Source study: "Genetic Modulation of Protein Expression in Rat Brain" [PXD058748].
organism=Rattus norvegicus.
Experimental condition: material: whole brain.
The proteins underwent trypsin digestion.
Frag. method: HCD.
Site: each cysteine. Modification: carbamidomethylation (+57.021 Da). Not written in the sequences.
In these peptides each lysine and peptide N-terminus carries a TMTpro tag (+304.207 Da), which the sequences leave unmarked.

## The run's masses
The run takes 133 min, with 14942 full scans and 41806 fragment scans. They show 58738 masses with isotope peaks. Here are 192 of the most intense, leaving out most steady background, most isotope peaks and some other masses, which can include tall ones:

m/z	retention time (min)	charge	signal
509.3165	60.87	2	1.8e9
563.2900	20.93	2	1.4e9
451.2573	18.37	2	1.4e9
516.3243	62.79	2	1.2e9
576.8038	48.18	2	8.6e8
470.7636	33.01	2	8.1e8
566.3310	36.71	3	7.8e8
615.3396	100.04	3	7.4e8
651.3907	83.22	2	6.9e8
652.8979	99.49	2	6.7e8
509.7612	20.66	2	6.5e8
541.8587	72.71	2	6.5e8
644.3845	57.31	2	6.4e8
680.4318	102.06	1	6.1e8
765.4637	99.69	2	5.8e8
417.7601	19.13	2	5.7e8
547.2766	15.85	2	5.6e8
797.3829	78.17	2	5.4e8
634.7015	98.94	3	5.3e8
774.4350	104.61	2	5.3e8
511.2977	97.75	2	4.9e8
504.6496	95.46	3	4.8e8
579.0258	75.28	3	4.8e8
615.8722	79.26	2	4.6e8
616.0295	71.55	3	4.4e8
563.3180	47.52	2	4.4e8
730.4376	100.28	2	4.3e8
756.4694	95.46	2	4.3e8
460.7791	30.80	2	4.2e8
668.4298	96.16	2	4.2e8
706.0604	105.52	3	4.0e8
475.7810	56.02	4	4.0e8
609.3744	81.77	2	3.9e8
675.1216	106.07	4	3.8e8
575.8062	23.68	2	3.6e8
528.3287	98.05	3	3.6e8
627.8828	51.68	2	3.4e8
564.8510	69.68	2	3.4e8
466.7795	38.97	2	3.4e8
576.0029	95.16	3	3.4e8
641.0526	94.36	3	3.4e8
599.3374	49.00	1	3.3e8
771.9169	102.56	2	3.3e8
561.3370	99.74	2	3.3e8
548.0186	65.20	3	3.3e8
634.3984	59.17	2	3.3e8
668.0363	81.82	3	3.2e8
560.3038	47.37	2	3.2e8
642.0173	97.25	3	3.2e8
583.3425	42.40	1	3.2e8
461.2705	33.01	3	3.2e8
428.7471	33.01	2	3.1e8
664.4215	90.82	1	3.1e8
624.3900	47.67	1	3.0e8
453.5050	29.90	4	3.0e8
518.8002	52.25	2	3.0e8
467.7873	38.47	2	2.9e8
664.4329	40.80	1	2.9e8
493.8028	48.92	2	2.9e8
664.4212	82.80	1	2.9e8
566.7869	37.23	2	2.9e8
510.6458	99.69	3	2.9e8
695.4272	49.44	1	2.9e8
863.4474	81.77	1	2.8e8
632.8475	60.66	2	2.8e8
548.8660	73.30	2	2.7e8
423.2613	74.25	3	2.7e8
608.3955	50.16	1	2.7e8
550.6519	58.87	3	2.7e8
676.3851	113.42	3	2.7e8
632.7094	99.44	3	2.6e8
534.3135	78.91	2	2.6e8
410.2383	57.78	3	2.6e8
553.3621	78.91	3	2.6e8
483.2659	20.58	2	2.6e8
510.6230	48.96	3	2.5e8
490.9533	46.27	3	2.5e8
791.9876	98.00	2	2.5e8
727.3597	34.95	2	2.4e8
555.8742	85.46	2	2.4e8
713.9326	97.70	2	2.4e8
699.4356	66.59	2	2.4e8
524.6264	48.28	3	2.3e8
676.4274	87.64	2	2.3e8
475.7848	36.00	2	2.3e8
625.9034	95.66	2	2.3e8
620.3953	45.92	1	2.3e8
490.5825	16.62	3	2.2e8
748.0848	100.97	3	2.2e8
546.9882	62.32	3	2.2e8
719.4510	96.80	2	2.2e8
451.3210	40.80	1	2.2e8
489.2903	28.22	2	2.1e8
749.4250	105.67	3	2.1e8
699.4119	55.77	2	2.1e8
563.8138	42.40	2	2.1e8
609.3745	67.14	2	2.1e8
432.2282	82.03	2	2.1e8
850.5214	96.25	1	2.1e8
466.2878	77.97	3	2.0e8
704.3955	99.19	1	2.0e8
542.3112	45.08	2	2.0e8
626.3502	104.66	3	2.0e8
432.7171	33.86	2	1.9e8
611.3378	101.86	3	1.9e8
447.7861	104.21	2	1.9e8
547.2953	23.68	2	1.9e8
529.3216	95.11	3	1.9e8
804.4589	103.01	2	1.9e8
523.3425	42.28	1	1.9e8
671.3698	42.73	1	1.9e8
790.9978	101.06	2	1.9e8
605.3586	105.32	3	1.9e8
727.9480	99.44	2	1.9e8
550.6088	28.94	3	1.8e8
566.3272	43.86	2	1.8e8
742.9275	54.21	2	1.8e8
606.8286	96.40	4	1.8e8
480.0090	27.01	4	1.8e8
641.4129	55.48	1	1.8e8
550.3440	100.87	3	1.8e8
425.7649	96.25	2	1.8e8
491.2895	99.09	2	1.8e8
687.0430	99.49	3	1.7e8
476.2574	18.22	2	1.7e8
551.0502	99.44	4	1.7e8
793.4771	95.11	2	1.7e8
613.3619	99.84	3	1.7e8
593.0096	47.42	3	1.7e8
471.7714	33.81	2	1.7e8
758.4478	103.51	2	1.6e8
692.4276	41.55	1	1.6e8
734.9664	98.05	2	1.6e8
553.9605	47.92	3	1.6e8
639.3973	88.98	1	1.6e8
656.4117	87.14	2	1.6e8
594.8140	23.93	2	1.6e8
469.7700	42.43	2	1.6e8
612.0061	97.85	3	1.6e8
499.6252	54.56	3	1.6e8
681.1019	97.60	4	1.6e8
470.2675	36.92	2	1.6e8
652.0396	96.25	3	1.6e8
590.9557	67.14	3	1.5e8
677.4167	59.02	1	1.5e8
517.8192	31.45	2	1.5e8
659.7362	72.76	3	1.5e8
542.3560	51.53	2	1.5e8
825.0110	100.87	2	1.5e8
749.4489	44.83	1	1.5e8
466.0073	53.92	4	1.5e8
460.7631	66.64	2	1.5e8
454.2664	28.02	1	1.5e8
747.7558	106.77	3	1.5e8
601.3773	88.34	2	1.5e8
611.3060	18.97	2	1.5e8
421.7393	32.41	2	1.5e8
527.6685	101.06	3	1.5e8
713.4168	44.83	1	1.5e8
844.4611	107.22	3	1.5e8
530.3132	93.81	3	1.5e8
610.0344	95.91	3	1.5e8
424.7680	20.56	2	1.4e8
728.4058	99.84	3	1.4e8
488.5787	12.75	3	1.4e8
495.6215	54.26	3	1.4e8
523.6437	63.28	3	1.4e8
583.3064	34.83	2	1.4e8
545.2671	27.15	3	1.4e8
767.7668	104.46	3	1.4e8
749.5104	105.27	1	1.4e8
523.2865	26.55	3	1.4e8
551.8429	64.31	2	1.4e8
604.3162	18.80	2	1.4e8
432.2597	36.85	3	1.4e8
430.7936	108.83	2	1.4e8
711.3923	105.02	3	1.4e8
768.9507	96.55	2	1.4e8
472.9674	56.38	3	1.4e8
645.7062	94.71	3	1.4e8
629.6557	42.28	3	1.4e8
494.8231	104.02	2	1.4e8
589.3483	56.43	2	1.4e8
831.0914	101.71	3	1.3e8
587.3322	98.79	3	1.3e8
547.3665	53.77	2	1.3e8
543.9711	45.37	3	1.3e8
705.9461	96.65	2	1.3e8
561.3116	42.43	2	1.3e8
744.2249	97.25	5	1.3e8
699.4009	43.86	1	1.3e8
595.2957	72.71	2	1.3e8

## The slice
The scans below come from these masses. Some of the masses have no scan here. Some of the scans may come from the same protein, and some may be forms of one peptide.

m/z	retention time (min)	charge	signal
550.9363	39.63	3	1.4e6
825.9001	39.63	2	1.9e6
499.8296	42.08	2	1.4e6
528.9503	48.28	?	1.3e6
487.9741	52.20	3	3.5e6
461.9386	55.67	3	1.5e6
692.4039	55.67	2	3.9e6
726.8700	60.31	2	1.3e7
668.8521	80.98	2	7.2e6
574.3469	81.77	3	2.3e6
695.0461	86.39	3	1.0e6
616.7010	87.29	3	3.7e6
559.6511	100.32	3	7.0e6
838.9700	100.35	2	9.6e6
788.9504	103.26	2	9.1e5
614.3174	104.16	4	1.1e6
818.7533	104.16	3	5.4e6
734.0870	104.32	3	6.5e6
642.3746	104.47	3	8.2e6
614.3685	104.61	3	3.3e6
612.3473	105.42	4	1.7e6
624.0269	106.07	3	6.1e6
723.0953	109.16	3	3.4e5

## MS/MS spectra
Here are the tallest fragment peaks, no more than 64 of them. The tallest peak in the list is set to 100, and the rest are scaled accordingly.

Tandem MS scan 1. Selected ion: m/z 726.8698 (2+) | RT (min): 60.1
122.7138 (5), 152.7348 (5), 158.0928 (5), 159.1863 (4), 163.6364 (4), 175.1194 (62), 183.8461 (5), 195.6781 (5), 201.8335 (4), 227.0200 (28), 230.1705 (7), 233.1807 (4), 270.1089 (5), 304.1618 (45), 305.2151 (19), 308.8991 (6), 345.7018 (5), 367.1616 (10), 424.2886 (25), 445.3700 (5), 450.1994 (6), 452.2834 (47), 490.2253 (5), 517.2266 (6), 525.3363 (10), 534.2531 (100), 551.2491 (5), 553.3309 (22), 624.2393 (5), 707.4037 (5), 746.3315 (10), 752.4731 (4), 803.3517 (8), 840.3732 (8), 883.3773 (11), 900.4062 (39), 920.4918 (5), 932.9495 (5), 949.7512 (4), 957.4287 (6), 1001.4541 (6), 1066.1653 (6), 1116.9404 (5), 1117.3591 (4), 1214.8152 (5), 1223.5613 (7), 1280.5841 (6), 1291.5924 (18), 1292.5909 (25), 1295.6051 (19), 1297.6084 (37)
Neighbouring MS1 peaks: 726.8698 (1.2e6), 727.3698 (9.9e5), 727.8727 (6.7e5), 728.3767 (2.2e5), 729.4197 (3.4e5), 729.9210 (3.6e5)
Proposed peptides:
1) FTPGPDTEER | 0.99
Protein: Thiamine-triphosphatase (Thtpa, Q8CGV7)
Fragment matches: y1-NH3 at 158.0928, y1 at 175.1194, internal GPD at 270.1089, y2 at 304.1618, whole tag at 305.2151, internal PGPD at 367.1616, a1 at 424.2886, b1 at 452.2834, y4-NH3 at 517.2266, a2 at 525.3363, y4 at 534.2531, b2 at 553.3309, b4 at 707.4037, y6 at 746.3315, y7 at 803.3517, y8-NH3 at 883.3773, y8 at 900.4062, y9 at 1001.4541

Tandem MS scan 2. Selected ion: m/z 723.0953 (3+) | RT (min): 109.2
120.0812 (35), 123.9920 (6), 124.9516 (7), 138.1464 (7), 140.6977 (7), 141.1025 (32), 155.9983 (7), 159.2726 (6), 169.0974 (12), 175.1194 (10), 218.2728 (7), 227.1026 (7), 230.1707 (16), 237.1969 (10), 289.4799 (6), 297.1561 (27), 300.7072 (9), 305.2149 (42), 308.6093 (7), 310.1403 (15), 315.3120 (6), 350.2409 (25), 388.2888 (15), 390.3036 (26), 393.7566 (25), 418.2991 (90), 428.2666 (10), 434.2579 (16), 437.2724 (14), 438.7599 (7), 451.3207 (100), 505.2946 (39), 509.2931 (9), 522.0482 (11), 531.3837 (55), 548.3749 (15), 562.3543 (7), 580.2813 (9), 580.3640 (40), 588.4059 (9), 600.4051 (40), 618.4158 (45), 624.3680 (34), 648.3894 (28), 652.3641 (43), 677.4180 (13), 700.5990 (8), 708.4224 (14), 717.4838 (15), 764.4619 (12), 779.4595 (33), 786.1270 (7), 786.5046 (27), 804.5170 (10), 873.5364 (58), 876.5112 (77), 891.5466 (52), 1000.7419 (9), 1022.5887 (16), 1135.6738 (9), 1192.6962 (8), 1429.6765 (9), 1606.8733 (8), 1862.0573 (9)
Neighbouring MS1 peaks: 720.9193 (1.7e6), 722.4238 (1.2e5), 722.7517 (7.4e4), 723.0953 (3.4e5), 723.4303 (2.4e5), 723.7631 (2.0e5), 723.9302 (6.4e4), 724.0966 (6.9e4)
Proposed peptides:
1) IISVSSMLGVPAQEK | 0.99
Protein: Thiamine-triphosphatase (Thtpa, Q8CGV7)
Fragment matches: internal PA-CO at 141.1025, internal PA at 169.0974, internal PAQ at 297.1561, whole tag at 305.2149, a1 at 390.3036, b1 at 418.2991, y5 2+ at 438.7599, y1 at 451.3207, b2 at 531.3837, y2-H2O at 562.3543, y2 at 580.3640, b3-H2O at 600.4051, b3 at 618.4158, y3 at 708.4224, b4 at 717.4838, y4 at 779.4595, b5-H2O at 786.5046, b5 at 804.5170, b6-H2O at 873.5364, y5 at 876.5112, b6 at 891.5466, b7 at 1022.5887, b8 at 1135.6738, b9 at 1192.6962

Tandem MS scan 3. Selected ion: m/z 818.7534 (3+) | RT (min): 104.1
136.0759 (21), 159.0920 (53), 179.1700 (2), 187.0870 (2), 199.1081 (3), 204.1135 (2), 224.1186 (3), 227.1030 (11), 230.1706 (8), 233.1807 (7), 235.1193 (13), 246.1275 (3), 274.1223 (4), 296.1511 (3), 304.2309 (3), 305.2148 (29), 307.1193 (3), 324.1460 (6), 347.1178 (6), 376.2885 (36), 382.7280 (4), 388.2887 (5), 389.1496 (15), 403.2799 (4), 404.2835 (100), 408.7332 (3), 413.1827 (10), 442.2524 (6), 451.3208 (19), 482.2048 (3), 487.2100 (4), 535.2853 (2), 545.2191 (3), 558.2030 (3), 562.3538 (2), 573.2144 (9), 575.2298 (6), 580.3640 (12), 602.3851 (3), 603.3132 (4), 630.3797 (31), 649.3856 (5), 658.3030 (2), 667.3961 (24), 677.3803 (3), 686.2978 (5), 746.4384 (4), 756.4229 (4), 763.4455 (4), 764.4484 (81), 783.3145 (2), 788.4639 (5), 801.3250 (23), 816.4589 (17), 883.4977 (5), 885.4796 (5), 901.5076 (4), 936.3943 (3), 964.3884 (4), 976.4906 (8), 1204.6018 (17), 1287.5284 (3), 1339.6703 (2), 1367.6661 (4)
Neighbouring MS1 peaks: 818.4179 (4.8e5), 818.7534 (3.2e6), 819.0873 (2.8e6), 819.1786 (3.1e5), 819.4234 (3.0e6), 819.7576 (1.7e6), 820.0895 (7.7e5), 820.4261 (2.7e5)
Proposed peptides:
1) VPEWCLDYWHPSEK | 0.99
Protein: NADH dehydrogenase [ubiquinone] 1 beta subcomplex subunit 9 (Ndufb9, B5DER0)
Fragment matches: imm(Y) at 136.0759, imm(W) at 159.0920, internal PE-CO at 199.1081, internal PE at 227.1030, internal HP at 235.1193, internal CL-CO at 246.1275, internal CL at 274.1223, internal WH-CO at 296.1511, whole tag at 305.2148, internal WH at 324.1460, internal WC at 347.1178, a1 at 376.2885, y4 2+ at 382.7280, internal CLD at 389.1496, b1 at 404.2835, internal PEW at 413.1827, y5-H2O 2+ at 442.2524, y1 at 451.3208, internal YWH at 487.2100, y2-H2O at 562.3538, internal PEWC at 573.2144, internal WCLD at 575.2298, y2 at 580.3640, a3 at 602.3851, b3 at 630.3797, y3-H2O at 649.3856, y3 at 667.3961, internal PEWCL at 686.2978, y4-H2O at 746.4384, y4 at 764.4484, a4 at 788.4639, internal PEWCLD at 801.3250, b4 at 816.4589, y5-H2O at 883.4977, y5 at 901.5076, b5 at 976.4906, b7 at 1204.6018, a8 at 1339.6703, b8 at 1367.6661

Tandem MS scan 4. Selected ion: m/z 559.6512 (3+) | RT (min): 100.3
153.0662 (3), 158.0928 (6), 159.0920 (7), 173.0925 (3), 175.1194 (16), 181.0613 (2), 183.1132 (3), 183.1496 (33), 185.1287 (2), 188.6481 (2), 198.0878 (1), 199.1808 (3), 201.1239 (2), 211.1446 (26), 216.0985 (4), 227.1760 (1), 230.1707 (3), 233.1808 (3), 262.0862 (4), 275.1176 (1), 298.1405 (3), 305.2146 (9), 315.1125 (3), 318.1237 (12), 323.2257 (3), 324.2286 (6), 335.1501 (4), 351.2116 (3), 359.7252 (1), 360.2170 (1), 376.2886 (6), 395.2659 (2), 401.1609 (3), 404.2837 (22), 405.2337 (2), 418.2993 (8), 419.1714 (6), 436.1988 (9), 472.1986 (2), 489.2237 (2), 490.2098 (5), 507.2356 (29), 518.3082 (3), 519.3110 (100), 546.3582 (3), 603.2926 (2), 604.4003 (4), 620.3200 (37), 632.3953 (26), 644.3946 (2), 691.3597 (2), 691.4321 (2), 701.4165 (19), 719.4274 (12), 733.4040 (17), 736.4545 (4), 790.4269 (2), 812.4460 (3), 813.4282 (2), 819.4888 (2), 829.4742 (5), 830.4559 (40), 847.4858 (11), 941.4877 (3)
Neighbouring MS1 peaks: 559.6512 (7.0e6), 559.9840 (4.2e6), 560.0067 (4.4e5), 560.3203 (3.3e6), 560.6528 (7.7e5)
Proposed peptides:
1) VDLSQPLIATCR | 0.99
Protein: Thiosulfate sulfurtransferase (Tst, P24329)
Fragment matches: y1-NH3 at 158.0928, internal AT at 173.0925, y1 at 175.1194, internal LS-H2O at 183.1132, internal PL-CO at 183.1496, internal IA at 185.1287, internal SQ-H2O at 198.0878, internal LI-CO at 199.1808, internal LS at 201.1239, internal PL at 211.1446, internal SQ at 216.0985, internal LI at 227.1760, internal TC at 262.0862, whole tag at 305.2146, y2-NH3 at 318.1237, internal PLI at 324.2286, y2 at 335.1501, a1 at 376.2886, internal PLIA at 395.2659, b1 at 404.2837, y3-NH3 at 419.1714, y3 at 436.1988, y4-H2O at 489.2237, y4-NH3 at 490.2098, y4 at 507.2356, b2 at 519.3110, y5-NH3 at 603.2926, a3 at 604.4003, y5 at 620.3200, b3 at 632.3953, a4 at 691.4321, b4-H2O at 701.4165, b4 at 719.4274, y6 at 733.4040, y7-H2O at 812.4460, y7-NH3 at 813.4282, a5 at 819.4888, b5-H2O at 829.4742, y7 at 830.4559, b5 at 847.4858, y8-NH3 at 941.4877

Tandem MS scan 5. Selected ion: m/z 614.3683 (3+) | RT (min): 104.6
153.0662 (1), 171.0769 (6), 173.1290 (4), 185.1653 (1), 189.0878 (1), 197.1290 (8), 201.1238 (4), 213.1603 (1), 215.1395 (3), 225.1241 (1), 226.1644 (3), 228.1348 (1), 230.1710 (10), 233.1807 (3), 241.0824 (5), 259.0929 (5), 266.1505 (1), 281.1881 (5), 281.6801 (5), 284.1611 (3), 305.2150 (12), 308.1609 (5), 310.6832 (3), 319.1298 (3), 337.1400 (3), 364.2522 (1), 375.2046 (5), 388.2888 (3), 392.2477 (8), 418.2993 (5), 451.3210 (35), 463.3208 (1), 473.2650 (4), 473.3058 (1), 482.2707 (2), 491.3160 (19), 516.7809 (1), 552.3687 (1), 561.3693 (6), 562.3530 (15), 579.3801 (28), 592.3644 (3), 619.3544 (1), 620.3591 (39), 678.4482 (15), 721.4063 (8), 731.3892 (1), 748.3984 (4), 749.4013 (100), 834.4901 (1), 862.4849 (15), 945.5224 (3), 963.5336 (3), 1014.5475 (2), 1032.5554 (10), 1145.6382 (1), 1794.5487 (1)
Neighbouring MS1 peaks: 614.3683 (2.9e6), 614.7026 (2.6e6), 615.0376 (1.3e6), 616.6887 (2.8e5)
Proposed peptides:
1) SVEEITSLVQK | 0.99
Protein: Large ribosomal subunit protein mL43 (Mrpl43, D3ZXF8)
Fragment matches: internal TS-H2O at 171.0769, internal SL-CO at 173.1290, internal LV-CO at 185.1653, internal TS at 189.0878, internal IT-H2O at 197.1290, internal SL at 201.1238, internal LV at 213.1603, internal IT at 215.1395, y1 2+ at 226.1644, internal VQ at 228.1348, internal EE-H2O at 241.0824, internal EE at 259.0929, y2-NH3 2+ at 281.6801, whole tag at 305.2150, a1 at 364.2522, b1 at 392.2477, y1 at 451.3210, a2 at 463.3208, b2-H2O at 473.3058, b2 at 491.3160, y2-H2O at 561.3693, y2-NH3 at 562.3530, y2 at 579.3801, a3 at 592.3644, b3 at 620.3591, y3 at 678.4482, a4 at 721.4063, b4-H2O at 731.3892, b4 at 749.4013, a5 at 834.4901, b5 at 862.4849, b6-H2O at 945.5224, b6 at 963.5336, b7-H2O at 1032.5554, b8-H2O at 1145.6382

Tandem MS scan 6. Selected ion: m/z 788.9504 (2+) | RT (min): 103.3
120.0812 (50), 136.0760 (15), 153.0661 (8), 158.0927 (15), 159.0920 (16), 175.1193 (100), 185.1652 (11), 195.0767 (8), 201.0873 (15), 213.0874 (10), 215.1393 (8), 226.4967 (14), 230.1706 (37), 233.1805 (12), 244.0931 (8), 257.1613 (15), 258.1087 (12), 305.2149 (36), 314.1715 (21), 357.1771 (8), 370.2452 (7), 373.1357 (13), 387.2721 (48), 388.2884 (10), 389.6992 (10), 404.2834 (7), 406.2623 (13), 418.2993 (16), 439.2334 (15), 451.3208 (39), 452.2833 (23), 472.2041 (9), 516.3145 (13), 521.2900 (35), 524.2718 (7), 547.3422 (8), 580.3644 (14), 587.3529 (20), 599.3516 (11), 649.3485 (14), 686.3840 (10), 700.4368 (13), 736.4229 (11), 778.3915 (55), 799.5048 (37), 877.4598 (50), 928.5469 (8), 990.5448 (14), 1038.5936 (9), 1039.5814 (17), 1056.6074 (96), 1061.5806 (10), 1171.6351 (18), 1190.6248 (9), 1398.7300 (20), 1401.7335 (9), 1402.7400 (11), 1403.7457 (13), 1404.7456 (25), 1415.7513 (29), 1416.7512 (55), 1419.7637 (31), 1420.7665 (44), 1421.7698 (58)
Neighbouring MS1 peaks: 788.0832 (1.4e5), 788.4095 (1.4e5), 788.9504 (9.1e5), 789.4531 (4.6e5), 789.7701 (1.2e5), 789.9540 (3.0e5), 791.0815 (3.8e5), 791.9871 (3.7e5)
Proposed peptides:
1) TDQEVLAELVR | 0.99
Protein: Growth hormone-regulated TBC protein 1 (Grtp1, Q4QQU7)
Fragment matches: y1-NH3 at 158.0927, y1 at 175.1193, internal AE at 201.0873, internal DQ at 244.0931, y2-NH3 at 257.1613, internal QE at 258.1087, whole tag at 305.2149, internal LAE at 314.1715, internal QEV at 357.1771, y3-NH3 at 370.2452, internal DQE at 373.1357, y3 at 387.2721, b1 at 406.2623, internal DQEV at 472.2041, y4 at 516.3145, b2 at 521.2900, y5 at 587.3529, b3 at 649.3485, y6 at 700.4368, b4 at 778.3915, y7 at 799.5048, b5 at 877.4598, y8 at 928.5469, b6 at 990.5448, y9-H2O at 1038.5936, y9-NH3 at 1039.5814, y9 at 1056.6074, b7 at 1061.5806, y10 at 1171.6351, b8 at 1190.6248

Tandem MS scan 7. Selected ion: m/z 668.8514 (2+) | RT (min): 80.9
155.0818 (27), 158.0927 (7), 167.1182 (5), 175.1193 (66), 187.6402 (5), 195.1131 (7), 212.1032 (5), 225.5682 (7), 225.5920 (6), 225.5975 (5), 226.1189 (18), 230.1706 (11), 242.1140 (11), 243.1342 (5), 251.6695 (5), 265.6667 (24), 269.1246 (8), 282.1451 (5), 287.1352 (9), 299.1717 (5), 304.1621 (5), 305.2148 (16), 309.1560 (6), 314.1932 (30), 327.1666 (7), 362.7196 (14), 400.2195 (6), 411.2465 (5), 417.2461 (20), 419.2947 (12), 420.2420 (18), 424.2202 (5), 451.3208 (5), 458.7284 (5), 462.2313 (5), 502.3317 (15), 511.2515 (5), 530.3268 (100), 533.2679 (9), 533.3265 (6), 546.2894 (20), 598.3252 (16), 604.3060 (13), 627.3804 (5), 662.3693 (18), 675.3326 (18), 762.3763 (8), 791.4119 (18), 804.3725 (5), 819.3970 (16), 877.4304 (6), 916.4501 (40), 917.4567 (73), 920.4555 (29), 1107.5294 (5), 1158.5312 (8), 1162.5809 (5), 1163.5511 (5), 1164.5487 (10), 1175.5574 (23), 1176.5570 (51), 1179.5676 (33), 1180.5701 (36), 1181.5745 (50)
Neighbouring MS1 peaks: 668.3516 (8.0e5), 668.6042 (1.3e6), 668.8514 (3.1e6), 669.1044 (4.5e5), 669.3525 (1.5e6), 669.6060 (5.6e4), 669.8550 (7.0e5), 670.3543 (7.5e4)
Proposed peptides:
1) DLEEELER | 0.99
Protein: Melanoma inhibitory activity protein 2 (Mia2, A0A8I5ZSK4)
Fragment matches: y1-NH3 at 158.0927, y1 at 175.1193, y2-NH3 at 287.1352, y2 at 304.1621, whole tag at 305.2148, y3-NH3 at 400.2195, y3 at 417.2461, b1 at 420.2420, b2 at 533.3265, y4 at 546.2894, b3 at 662.3693, y5 at 675.3326, b4 at 791.4119, y6 at 804.3725, y7 at 917.4567, b5 at 920.4555, b7 at 1162.5809

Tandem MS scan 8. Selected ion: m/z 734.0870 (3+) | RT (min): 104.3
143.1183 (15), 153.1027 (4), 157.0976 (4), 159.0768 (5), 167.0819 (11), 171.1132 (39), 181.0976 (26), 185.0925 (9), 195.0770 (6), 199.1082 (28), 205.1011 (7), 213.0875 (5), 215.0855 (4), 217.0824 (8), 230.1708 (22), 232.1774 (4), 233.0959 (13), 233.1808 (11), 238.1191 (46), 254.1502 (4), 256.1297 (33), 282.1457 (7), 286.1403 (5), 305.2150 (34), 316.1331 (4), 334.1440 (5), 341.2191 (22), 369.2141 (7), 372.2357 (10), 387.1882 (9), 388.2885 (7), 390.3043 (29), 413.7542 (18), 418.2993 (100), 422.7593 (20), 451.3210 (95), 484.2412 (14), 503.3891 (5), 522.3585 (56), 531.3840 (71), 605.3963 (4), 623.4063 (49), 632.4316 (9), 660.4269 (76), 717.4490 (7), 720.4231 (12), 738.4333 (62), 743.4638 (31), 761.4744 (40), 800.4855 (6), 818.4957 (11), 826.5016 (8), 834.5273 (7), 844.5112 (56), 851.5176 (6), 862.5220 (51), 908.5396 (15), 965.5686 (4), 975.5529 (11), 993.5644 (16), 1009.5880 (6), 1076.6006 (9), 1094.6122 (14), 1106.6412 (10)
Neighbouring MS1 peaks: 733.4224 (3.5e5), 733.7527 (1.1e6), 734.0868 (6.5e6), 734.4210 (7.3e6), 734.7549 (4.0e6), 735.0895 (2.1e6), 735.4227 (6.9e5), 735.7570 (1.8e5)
Proposed peptides:
1) ILETTMTPTGIDTAK | 0.99
Protein: Synergin gamma (Synrg, Q9JKC9)
Fragment matches: internal GI-CO at 143.1183, internal TG at 159.0768, internal GI at 171.1132, internal TP-H2O at 181.0976, internal TP at 199.1082, internal TM-CO at 205.1011, internal TM-H2O at 215.0855, internal DT at 217.0824, internal TM at 233.0959, internal PTG-H2O at 238.1191, internal PTG at 256.1297, internal GID at 286.1403, whole tag at 305.2150, internal TTM-H2O at 316.1331, internal TTM at 334.1440, internal PTGI at 369.2141, internal TGID at 387.1882, a1 at 390.3043, b1 at 418.2993, y1 at 451.3210, internal PTGID at 484.2412, a2 at 503.3891, y2 at 522.3585, b2 at 531.3840, y3-H2O at 605.3963, y3 at 623.4063, a3 at 632.4316, b3 at 660.4269, y4-H2O at 720.4231, y4 at 738.4333, b4-H2O at 743.4638, b4 at 761.4744, a5 at 834.5273, b5-H2O at 844.5112, y5 at 851.5176, b5 at 862.5220, y6 at 908.5396, a6 at 965.5686, b6-H2O at 975.5529, b6 at 993.5644, y7 at 1009.5880, b7-H2O at 1076.6006, b7 at 1094.6122, y8 at 1106.6412

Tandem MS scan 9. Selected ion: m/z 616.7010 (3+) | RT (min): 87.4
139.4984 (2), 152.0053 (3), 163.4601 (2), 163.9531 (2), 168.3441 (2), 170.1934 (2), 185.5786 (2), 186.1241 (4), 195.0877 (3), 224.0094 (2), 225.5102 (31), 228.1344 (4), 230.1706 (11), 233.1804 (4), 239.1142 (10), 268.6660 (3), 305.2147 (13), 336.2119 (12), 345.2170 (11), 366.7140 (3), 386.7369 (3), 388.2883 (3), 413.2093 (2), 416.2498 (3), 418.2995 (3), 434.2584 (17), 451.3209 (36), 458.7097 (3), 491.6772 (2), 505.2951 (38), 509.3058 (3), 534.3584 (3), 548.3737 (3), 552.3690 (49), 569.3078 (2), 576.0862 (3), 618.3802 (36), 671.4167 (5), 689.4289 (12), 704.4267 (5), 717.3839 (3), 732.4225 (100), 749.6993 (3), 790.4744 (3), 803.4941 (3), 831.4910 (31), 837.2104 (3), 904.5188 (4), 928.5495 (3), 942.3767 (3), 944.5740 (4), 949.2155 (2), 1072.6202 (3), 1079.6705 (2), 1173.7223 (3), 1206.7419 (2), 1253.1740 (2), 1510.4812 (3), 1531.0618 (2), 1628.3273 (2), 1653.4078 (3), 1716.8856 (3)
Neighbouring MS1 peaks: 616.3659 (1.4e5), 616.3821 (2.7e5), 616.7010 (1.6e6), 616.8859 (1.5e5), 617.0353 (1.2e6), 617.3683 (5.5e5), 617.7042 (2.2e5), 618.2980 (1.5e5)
Proposed peptides:
1) EALNVINTHTK | 0.99
Protein: Signal recognition particle subunit SRP72 (Srp72, A0A8I5ZUX3)
Fragment matches: internal LN at 228.1344, internal TH at 239.1142, whole tag at 305.2147, y3-H2O 2+ at 336.2119, y3 2+ at 345.2170, y4-H2O 2+ at 386.7369, b1 at 434.2584, y1 at 451.3209, b2 at 505.2951, y6 2+ at 509.3058, y2-H2O at 534.3584, y2 at 552.3690, b3 at 618.3802, y3-H2O at 671.4167, y3 at 689.4289, a4 at 704.4267, b4 at 732.4225, y4 at 790.4744, a5 at 803.4941, b5 at 831.4910, y5 at 904.5188, b6 at 944.5740

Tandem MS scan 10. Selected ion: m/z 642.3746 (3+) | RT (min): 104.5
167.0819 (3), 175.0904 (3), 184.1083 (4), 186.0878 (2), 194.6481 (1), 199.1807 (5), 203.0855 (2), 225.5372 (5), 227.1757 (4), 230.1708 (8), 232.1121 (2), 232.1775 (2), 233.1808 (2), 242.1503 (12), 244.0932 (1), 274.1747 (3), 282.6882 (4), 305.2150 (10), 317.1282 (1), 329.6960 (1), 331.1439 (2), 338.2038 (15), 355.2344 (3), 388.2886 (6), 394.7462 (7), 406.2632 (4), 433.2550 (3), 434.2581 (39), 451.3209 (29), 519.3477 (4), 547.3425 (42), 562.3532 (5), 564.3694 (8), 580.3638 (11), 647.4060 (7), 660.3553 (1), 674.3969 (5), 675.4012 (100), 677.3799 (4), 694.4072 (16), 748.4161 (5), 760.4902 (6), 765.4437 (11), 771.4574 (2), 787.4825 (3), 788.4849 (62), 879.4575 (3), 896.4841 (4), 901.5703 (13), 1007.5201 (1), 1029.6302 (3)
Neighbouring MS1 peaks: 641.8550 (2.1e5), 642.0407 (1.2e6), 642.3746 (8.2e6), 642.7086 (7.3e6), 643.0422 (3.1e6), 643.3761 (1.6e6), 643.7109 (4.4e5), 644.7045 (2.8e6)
Proposed peptides:
1) EIQLLQMANEK | 0.99
Protein: TBC1 domain family member 24 (Tbc1d24, A0A0G2K5B0)
Fragment matches: internal MA-CO at 175.0904, internal AN at 186.0878, internal LL-CO at 199.1807, internal MA at 203.0855, internal LL at 227.1757, internal IQ at 242.1503, internal NE at 244.0932, whole tag at 305.2150, internal MAN at 317.1282, internal QMA at 331.1439, internal IQL at 355.2344, a1 at 406.2632, b1 at 434.2581, y1 at 451.3209, a2 at 519.3477, b2 at 547.3425, y2-H2O at 562.3532, y2 at 580.3638, a3 at 647.4060, b3 at 675.4012, y3-NH3 at 677.3799, y3 at 694.4072, y4-NH3 at 748.4161, a4 at 760.4902, y4 at 765.4437, b4-NH3 at 771.4574, b4 at 788.4849, y5-NH3 at 879.4575, y5 at 896.4841, b5 at 901.5703, y6-NH3 at 1007.5201, b6 at 1029.6302

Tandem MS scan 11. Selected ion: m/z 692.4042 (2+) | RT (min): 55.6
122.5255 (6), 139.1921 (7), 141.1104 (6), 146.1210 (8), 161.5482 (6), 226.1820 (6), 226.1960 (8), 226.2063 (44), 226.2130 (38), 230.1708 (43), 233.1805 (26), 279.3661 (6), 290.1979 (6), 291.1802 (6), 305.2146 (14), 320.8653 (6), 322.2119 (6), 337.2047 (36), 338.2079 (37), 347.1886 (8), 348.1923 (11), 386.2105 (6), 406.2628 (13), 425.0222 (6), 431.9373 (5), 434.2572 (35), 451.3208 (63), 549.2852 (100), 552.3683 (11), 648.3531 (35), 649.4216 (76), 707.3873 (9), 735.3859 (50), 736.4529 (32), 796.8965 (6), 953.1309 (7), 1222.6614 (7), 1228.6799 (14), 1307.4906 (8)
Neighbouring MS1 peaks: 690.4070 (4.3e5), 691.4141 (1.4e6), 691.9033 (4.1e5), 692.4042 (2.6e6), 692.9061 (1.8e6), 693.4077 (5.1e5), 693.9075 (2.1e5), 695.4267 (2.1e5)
Proposed peptides:
1) EDVSPTK | 0.90
Protein: Protein OS-9 (Os9, Q5RKH6)
Fragment matches: whole tag at 305.2146, a1 at 406.2628, b1 at 434.2572, y1 at 451.3208, b2 at 549.2852, y2 at 552.3683, b3 at 648.3531, y3 at 649.4216, a4 at 707.3873, b4 at 735.3859, y4 at 736.4529

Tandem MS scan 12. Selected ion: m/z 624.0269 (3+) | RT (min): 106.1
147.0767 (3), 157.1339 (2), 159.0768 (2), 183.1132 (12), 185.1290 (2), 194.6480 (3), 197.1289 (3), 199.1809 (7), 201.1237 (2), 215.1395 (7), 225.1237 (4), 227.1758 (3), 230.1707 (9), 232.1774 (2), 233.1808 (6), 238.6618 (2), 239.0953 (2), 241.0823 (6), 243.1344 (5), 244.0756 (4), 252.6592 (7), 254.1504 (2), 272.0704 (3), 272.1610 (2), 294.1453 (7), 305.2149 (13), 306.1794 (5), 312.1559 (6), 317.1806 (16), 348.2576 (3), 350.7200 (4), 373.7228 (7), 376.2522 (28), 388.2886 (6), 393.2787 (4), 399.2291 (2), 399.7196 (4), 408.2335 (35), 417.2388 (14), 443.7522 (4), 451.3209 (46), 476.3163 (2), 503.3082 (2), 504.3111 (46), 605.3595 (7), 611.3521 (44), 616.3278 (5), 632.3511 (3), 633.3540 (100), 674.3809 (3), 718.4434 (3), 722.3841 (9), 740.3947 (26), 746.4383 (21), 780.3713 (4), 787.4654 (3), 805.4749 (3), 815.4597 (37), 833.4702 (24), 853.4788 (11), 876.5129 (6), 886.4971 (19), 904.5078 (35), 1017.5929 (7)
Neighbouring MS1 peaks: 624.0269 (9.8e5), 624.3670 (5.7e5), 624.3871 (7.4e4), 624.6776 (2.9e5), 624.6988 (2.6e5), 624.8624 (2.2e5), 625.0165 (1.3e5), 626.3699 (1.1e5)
Proposed peptides:
1) AQELSALLECK | 0.99
Protein: Haloacid dehalogenase like hydrolase domain containing 5 (Hdhd5, D3ZQB6)
Fragment matches: internal AL-CO at 157.1339, internal SA at 159.0768, internal LS-H2O at 183.1132, internal AL at 185.1290, internal LL-CO at 199.1809, internal LS at 201.1237, internal EL-CO at 215.1395, internal EL-H2O at 225.1237, internal LL at 227.1758, internal EL at 243.1344, internal LSA-H2O at 254.1504, internal LSA at 272.1610, whole tag at 305.2149, y2 2+ at 306.1794, a1 at 348.2576, b1 at 376.2522, y1 at 451.3209, a2 at 476.3163, b2 at 504.3111, a3 at 605.3595, y2 at 611.3521, b3-NH3 at 616.3278, b3 at 633.3540, a4 at 718.4434, y3-H2O at 722.3841, y3 at 740.3947, b4 at 746.4383, a5 at 805.4749, b5-H2O at 815.4597, b5 at 833.4702, y4 at 853.4788, a6 at 876.5129, b6-H2O at 886.4971, b6 at 904.5078, b7 at 1017.5929

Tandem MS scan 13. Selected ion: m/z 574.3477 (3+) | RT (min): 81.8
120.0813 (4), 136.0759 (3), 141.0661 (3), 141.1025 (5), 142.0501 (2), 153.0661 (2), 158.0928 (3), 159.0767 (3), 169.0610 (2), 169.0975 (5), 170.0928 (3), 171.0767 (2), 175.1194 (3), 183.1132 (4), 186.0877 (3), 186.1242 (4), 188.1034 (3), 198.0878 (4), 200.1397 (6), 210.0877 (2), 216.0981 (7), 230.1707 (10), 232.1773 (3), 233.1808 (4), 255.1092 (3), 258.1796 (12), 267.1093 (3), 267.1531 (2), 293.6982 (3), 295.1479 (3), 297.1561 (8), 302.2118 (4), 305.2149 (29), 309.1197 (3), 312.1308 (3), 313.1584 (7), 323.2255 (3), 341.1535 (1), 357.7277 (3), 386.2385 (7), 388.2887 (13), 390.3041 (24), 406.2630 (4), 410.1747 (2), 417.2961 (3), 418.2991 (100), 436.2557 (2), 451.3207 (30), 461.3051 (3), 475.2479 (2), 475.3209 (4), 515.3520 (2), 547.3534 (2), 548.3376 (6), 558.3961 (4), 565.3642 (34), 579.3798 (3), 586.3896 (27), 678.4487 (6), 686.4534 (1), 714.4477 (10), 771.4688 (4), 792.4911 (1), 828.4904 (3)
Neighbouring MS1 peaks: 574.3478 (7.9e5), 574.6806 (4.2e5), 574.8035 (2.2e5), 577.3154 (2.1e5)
Proposed peptides:
1) IPAQGGTNINK | 0.99
Protein: Inter alpha-trypsin inhibitor, heavy chain 4 (Itih4, F7EYF5)
Fragment matches: internal GT-H2O at 141.0661, internal PA-CO at 141.1025, internal QG-CO at 158.0928, internal GT at 159.0767, internal PA at 169.0975, internal QG at 186.0877, internal TN-CO at 188.1034, internal TN-H2O at 198.0878, internal TN at 216.0981, internal PAQ at 297.1561, whole tag at 305.2149, a1 at 390.3041, b1 at 418.2991, y1 at 451.3207, b2 at 515.3520, y2-H2O at 547.3534, y2-NH3 at 548.3376, a3 at 558.3961, y2 at 565.3642, b3 at 586.3896, y3 at 678.4487, a4 at 686.4534, b4 at 714.4477, b5 at 771.4688, y4 at 792.4911, b6 at 828.4904

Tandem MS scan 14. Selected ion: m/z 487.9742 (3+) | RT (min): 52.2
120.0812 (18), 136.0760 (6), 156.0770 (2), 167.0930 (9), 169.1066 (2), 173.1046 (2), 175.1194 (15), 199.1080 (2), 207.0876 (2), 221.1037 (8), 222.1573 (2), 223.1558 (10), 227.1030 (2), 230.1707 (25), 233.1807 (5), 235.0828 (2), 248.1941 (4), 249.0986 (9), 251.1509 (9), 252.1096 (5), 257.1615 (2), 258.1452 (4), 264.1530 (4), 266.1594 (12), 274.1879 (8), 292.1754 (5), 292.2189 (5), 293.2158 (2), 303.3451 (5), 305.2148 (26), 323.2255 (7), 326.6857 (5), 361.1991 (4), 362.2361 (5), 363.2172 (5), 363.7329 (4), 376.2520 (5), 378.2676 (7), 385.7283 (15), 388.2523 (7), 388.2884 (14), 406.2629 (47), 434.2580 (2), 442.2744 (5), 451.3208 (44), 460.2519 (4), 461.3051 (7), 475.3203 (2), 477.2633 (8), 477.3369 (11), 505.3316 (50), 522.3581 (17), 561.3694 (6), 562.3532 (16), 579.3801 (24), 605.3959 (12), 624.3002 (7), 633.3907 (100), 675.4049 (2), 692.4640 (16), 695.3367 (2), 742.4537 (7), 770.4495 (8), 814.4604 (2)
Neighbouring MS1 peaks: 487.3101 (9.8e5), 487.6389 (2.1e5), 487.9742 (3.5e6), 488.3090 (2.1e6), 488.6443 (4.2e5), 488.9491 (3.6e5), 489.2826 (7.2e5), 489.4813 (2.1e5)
Proposed peptides:
1) TVQHLQK | 0.99
Protein: Rho GTPase activating protein 25 (Arhgap25, A0A8I6A5M6)
Fragment matches: internal HL-CO at 223.1558, internal HL at 251.1509, whole tag at 305.2148, a1 at 378.2676, b4 2+ at 385.7283, b1 at 406.2629, b5 2+ at 442.2744, y1 at 451.3208, a2 at 477.3369, b2 at 505.3316, y2-H2O at 561.3694, y2-NH3 at 562.3532, y2 at 579.3801, a3 at 605.3959, b3 at 633.3907, y3 at 692.4640, a4 at 742.4537, b4 at 770.4495

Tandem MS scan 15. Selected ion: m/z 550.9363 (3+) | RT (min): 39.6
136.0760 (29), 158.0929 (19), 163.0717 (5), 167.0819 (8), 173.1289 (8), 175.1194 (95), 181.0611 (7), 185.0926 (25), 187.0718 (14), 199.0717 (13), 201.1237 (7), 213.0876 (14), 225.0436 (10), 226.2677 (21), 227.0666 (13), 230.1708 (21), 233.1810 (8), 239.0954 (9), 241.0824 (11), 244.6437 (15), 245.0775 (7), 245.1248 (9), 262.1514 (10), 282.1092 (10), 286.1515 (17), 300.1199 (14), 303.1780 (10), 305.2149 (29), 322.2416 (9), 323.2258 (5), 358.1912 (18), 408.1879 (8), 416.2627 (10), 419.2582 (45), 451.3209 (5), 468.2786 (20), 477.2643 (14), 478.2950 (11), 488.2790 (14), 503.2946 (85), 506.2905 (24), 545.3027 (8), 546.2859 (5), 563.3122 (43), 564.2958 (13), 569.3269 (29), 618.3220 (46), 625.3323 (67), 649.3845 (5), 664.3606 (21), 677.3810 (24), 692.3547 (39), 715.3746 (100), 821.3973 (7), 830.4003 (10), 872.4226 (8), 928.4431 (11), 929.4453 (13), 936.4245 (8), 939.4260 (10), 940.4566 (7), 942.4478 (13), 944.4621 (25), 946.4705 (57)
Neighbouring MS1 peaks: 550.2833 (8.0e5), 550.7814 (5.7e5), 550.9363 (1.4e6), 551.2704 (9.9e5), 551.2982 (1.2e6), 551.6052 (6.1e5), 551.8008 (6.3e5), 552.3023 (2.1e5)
Proposed peptides:
1) NSGEEDPDSLQR | 0.99
Protein: Rho GTPase activating protein 25 (Arhgap25, A0A8I6A5M6)
Fragment matches: y1-NH3 at 158.0929, internal SL-CO at 173.1289, y1 at 175.1194, internal DP-CO at 185.0926, internal GE at 187.0718, internal SL at 201.1237, internal DP at 213.0876, internal ED-H2O at 227.0666, internal ED at 245.0775, internal PDS-H2O at 282.1092, y2-NH3 at 286.1515, internal PDS at 300.1199, y2 at 303.1780, whole tag at 305.2149, y6 2+ at 358.1912, y3 at 416.2627, b1 at 419.2582, a2 at 478.2950, b2-H2O at 488.2790, y4 at 503.2946, b2 at 506.2905, b3-H2O at 545.3027, b3-NH3 at 546.2859, b3 at 563.3122, y5 at 618.3220, a4 at 664.3606, b4 at 692.3547, y6 at 715.3746, b5 at 821.3973, y7 at 830.4003, b6 at 936.4245

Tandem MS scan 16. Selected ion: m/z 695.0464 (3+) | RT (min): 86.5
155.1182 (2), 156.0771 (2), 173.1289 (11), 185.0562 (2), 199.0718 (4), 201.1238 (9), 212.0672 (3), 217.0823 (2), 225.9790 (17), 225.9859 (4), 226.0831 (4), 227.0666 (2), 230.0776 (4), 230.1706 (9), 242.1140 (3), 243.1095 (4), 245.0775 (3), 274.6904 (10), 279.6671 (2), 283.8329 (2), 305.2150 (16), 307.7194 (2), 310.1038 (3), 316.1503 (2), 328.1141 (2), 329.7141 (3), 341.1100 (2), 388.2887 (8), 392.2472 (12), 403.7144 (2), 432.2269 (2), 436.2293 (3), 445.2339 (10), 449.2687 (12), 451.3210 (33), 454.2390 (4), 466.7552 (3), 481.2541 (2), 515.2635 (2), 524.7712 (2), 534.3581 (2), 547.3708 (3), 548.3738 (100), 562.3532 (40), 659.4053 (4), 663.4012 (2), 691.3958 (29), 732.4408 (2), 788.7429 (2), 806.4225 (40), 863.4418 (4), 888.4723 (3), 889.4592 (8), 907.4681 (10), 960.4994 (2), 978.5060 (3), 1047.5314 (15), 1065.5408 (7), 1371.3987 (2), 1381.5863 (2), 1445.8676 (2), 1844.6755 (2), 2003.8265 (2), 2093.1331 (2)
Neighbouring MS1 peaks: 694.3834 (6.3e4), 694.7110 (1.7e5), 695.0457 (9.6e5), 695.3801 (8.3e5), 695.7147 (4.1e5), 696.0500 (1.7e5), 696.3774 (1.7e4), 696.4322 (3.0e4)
Proposed peptides:
1) SGLEDTASLDNQPK | 0.99
Protein: Melanoma inhibitory activity protein 2 (Mia2, A0A8I5ZSK4)
Fragment matches: internal SL-CO at 173.1289, internal DT-H2O at 199.0718, internal SL at 201.1238, internal DT at 217.0823, internal ED-H2O at 227.0666, internal DN at 230.0776, internal NQ at 243.1095, internal ED at 245.0775, y2 2+ at 274.6904, whole tag at 305.2150, internal SLD at 316.1503, b1 at 392.2472, b2 at 449.2687, y1 at 451.3210, a3 at 534.3581, y2 at 548.3738, b3 at 562.3532, y3-NH3 at 659.4053, a4 at 663.4012, b4 at 691.3958, b5 at 806.4225, y5-NH3 at 888.4723, b6-H2O at 889.4592, b6 at 907.4681, b7-H2O at 960.4994, b7 at 978.5060, b8-H2O at 1047.5314, b8 at 1065.5408

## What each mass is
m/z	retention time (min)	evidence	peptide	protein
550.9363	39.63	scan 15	NSGEEDPDSLQR	Arhgap25
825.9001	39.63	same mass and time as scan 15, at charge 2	NSGEEDPDSLQR	Arhgap25
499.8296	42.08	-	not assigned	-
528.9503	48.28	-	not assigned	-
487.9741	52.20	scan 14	TVQHLQK	Arhgap25
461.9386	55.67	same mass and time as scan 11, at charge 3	EDVSPTK	Os9
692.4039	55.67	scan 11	EDVSPTK	Os9
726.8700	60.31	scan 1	FTPGPDTEER	Thtpa
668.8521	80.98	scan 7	DLEEELER	Mia2
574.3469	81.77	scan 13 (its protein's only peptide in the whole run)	IPAQGGTNINK	Itih4 (rests on one peptide)
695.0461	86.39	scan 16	SGLEDTASLDNQPK	Mia2
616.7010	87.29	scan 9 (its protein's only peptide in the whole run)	EALNVINTHTK	Srp72 (rests on one peptide)
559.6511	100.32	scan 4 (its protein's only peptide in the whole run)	VDLSQPLIATCR	Tst (rests on one peptide)
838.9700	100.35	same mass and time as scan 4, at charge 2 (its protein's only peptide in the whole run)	VDLSQPLIATCR	Tst (rests on one peptide)
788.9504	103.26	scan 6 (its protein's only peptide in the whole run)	TDQEVLAELVR	Grtp1 (rests on one peptide)
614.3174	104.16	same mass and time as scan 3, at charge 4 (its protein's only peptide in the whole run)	VPEWCLDYWHPSEK	Ndufb9 (rests on one peptide)
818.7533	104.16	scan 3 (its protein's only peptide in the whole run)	VPEWCLDYWHPSEK	Ndufb9 (rests on one peptide)
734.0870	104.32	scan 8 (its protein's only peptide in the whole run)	ILETTMTPTGIDTAK	Synrg (rests on one peptide)
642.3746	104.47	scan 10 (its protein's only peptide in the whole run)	EIQLLQMANEK	Tbc1d24 (rests on one peptide)
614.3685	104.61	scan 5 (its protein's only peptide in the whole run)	SVEEITSLVQK	Mrpl43 (rests on one peptide)
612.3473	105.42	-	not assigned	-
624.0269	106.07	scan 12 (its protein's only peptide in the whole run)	AQELSALLECK	Hdhd5 (rests on one peptide)
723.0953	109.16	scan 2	IISVSSMLGVPAQEK	Thtpa

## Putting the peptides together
- Scans 1 and 2: 2 peptides of Thiamine-triphosphatase (Thtpa, Q8CGV7). These scans cover residues 12-21 and 175-189 of its 224 residues.
- Scans 7 and 16: 2 peptides of Melanoma inhibitory activity protein 2 (Mia2, A0A8I5ZSK4). These scans cover residues 901-914 and 1041-1048 of its 1405 residues.
- Scans 14 and 15: 2 peptides of Rho GTPase activating protein 25 (Arhgap25, A0A8I6A5M6). These scans cover residues 547-565 of its 650 residues.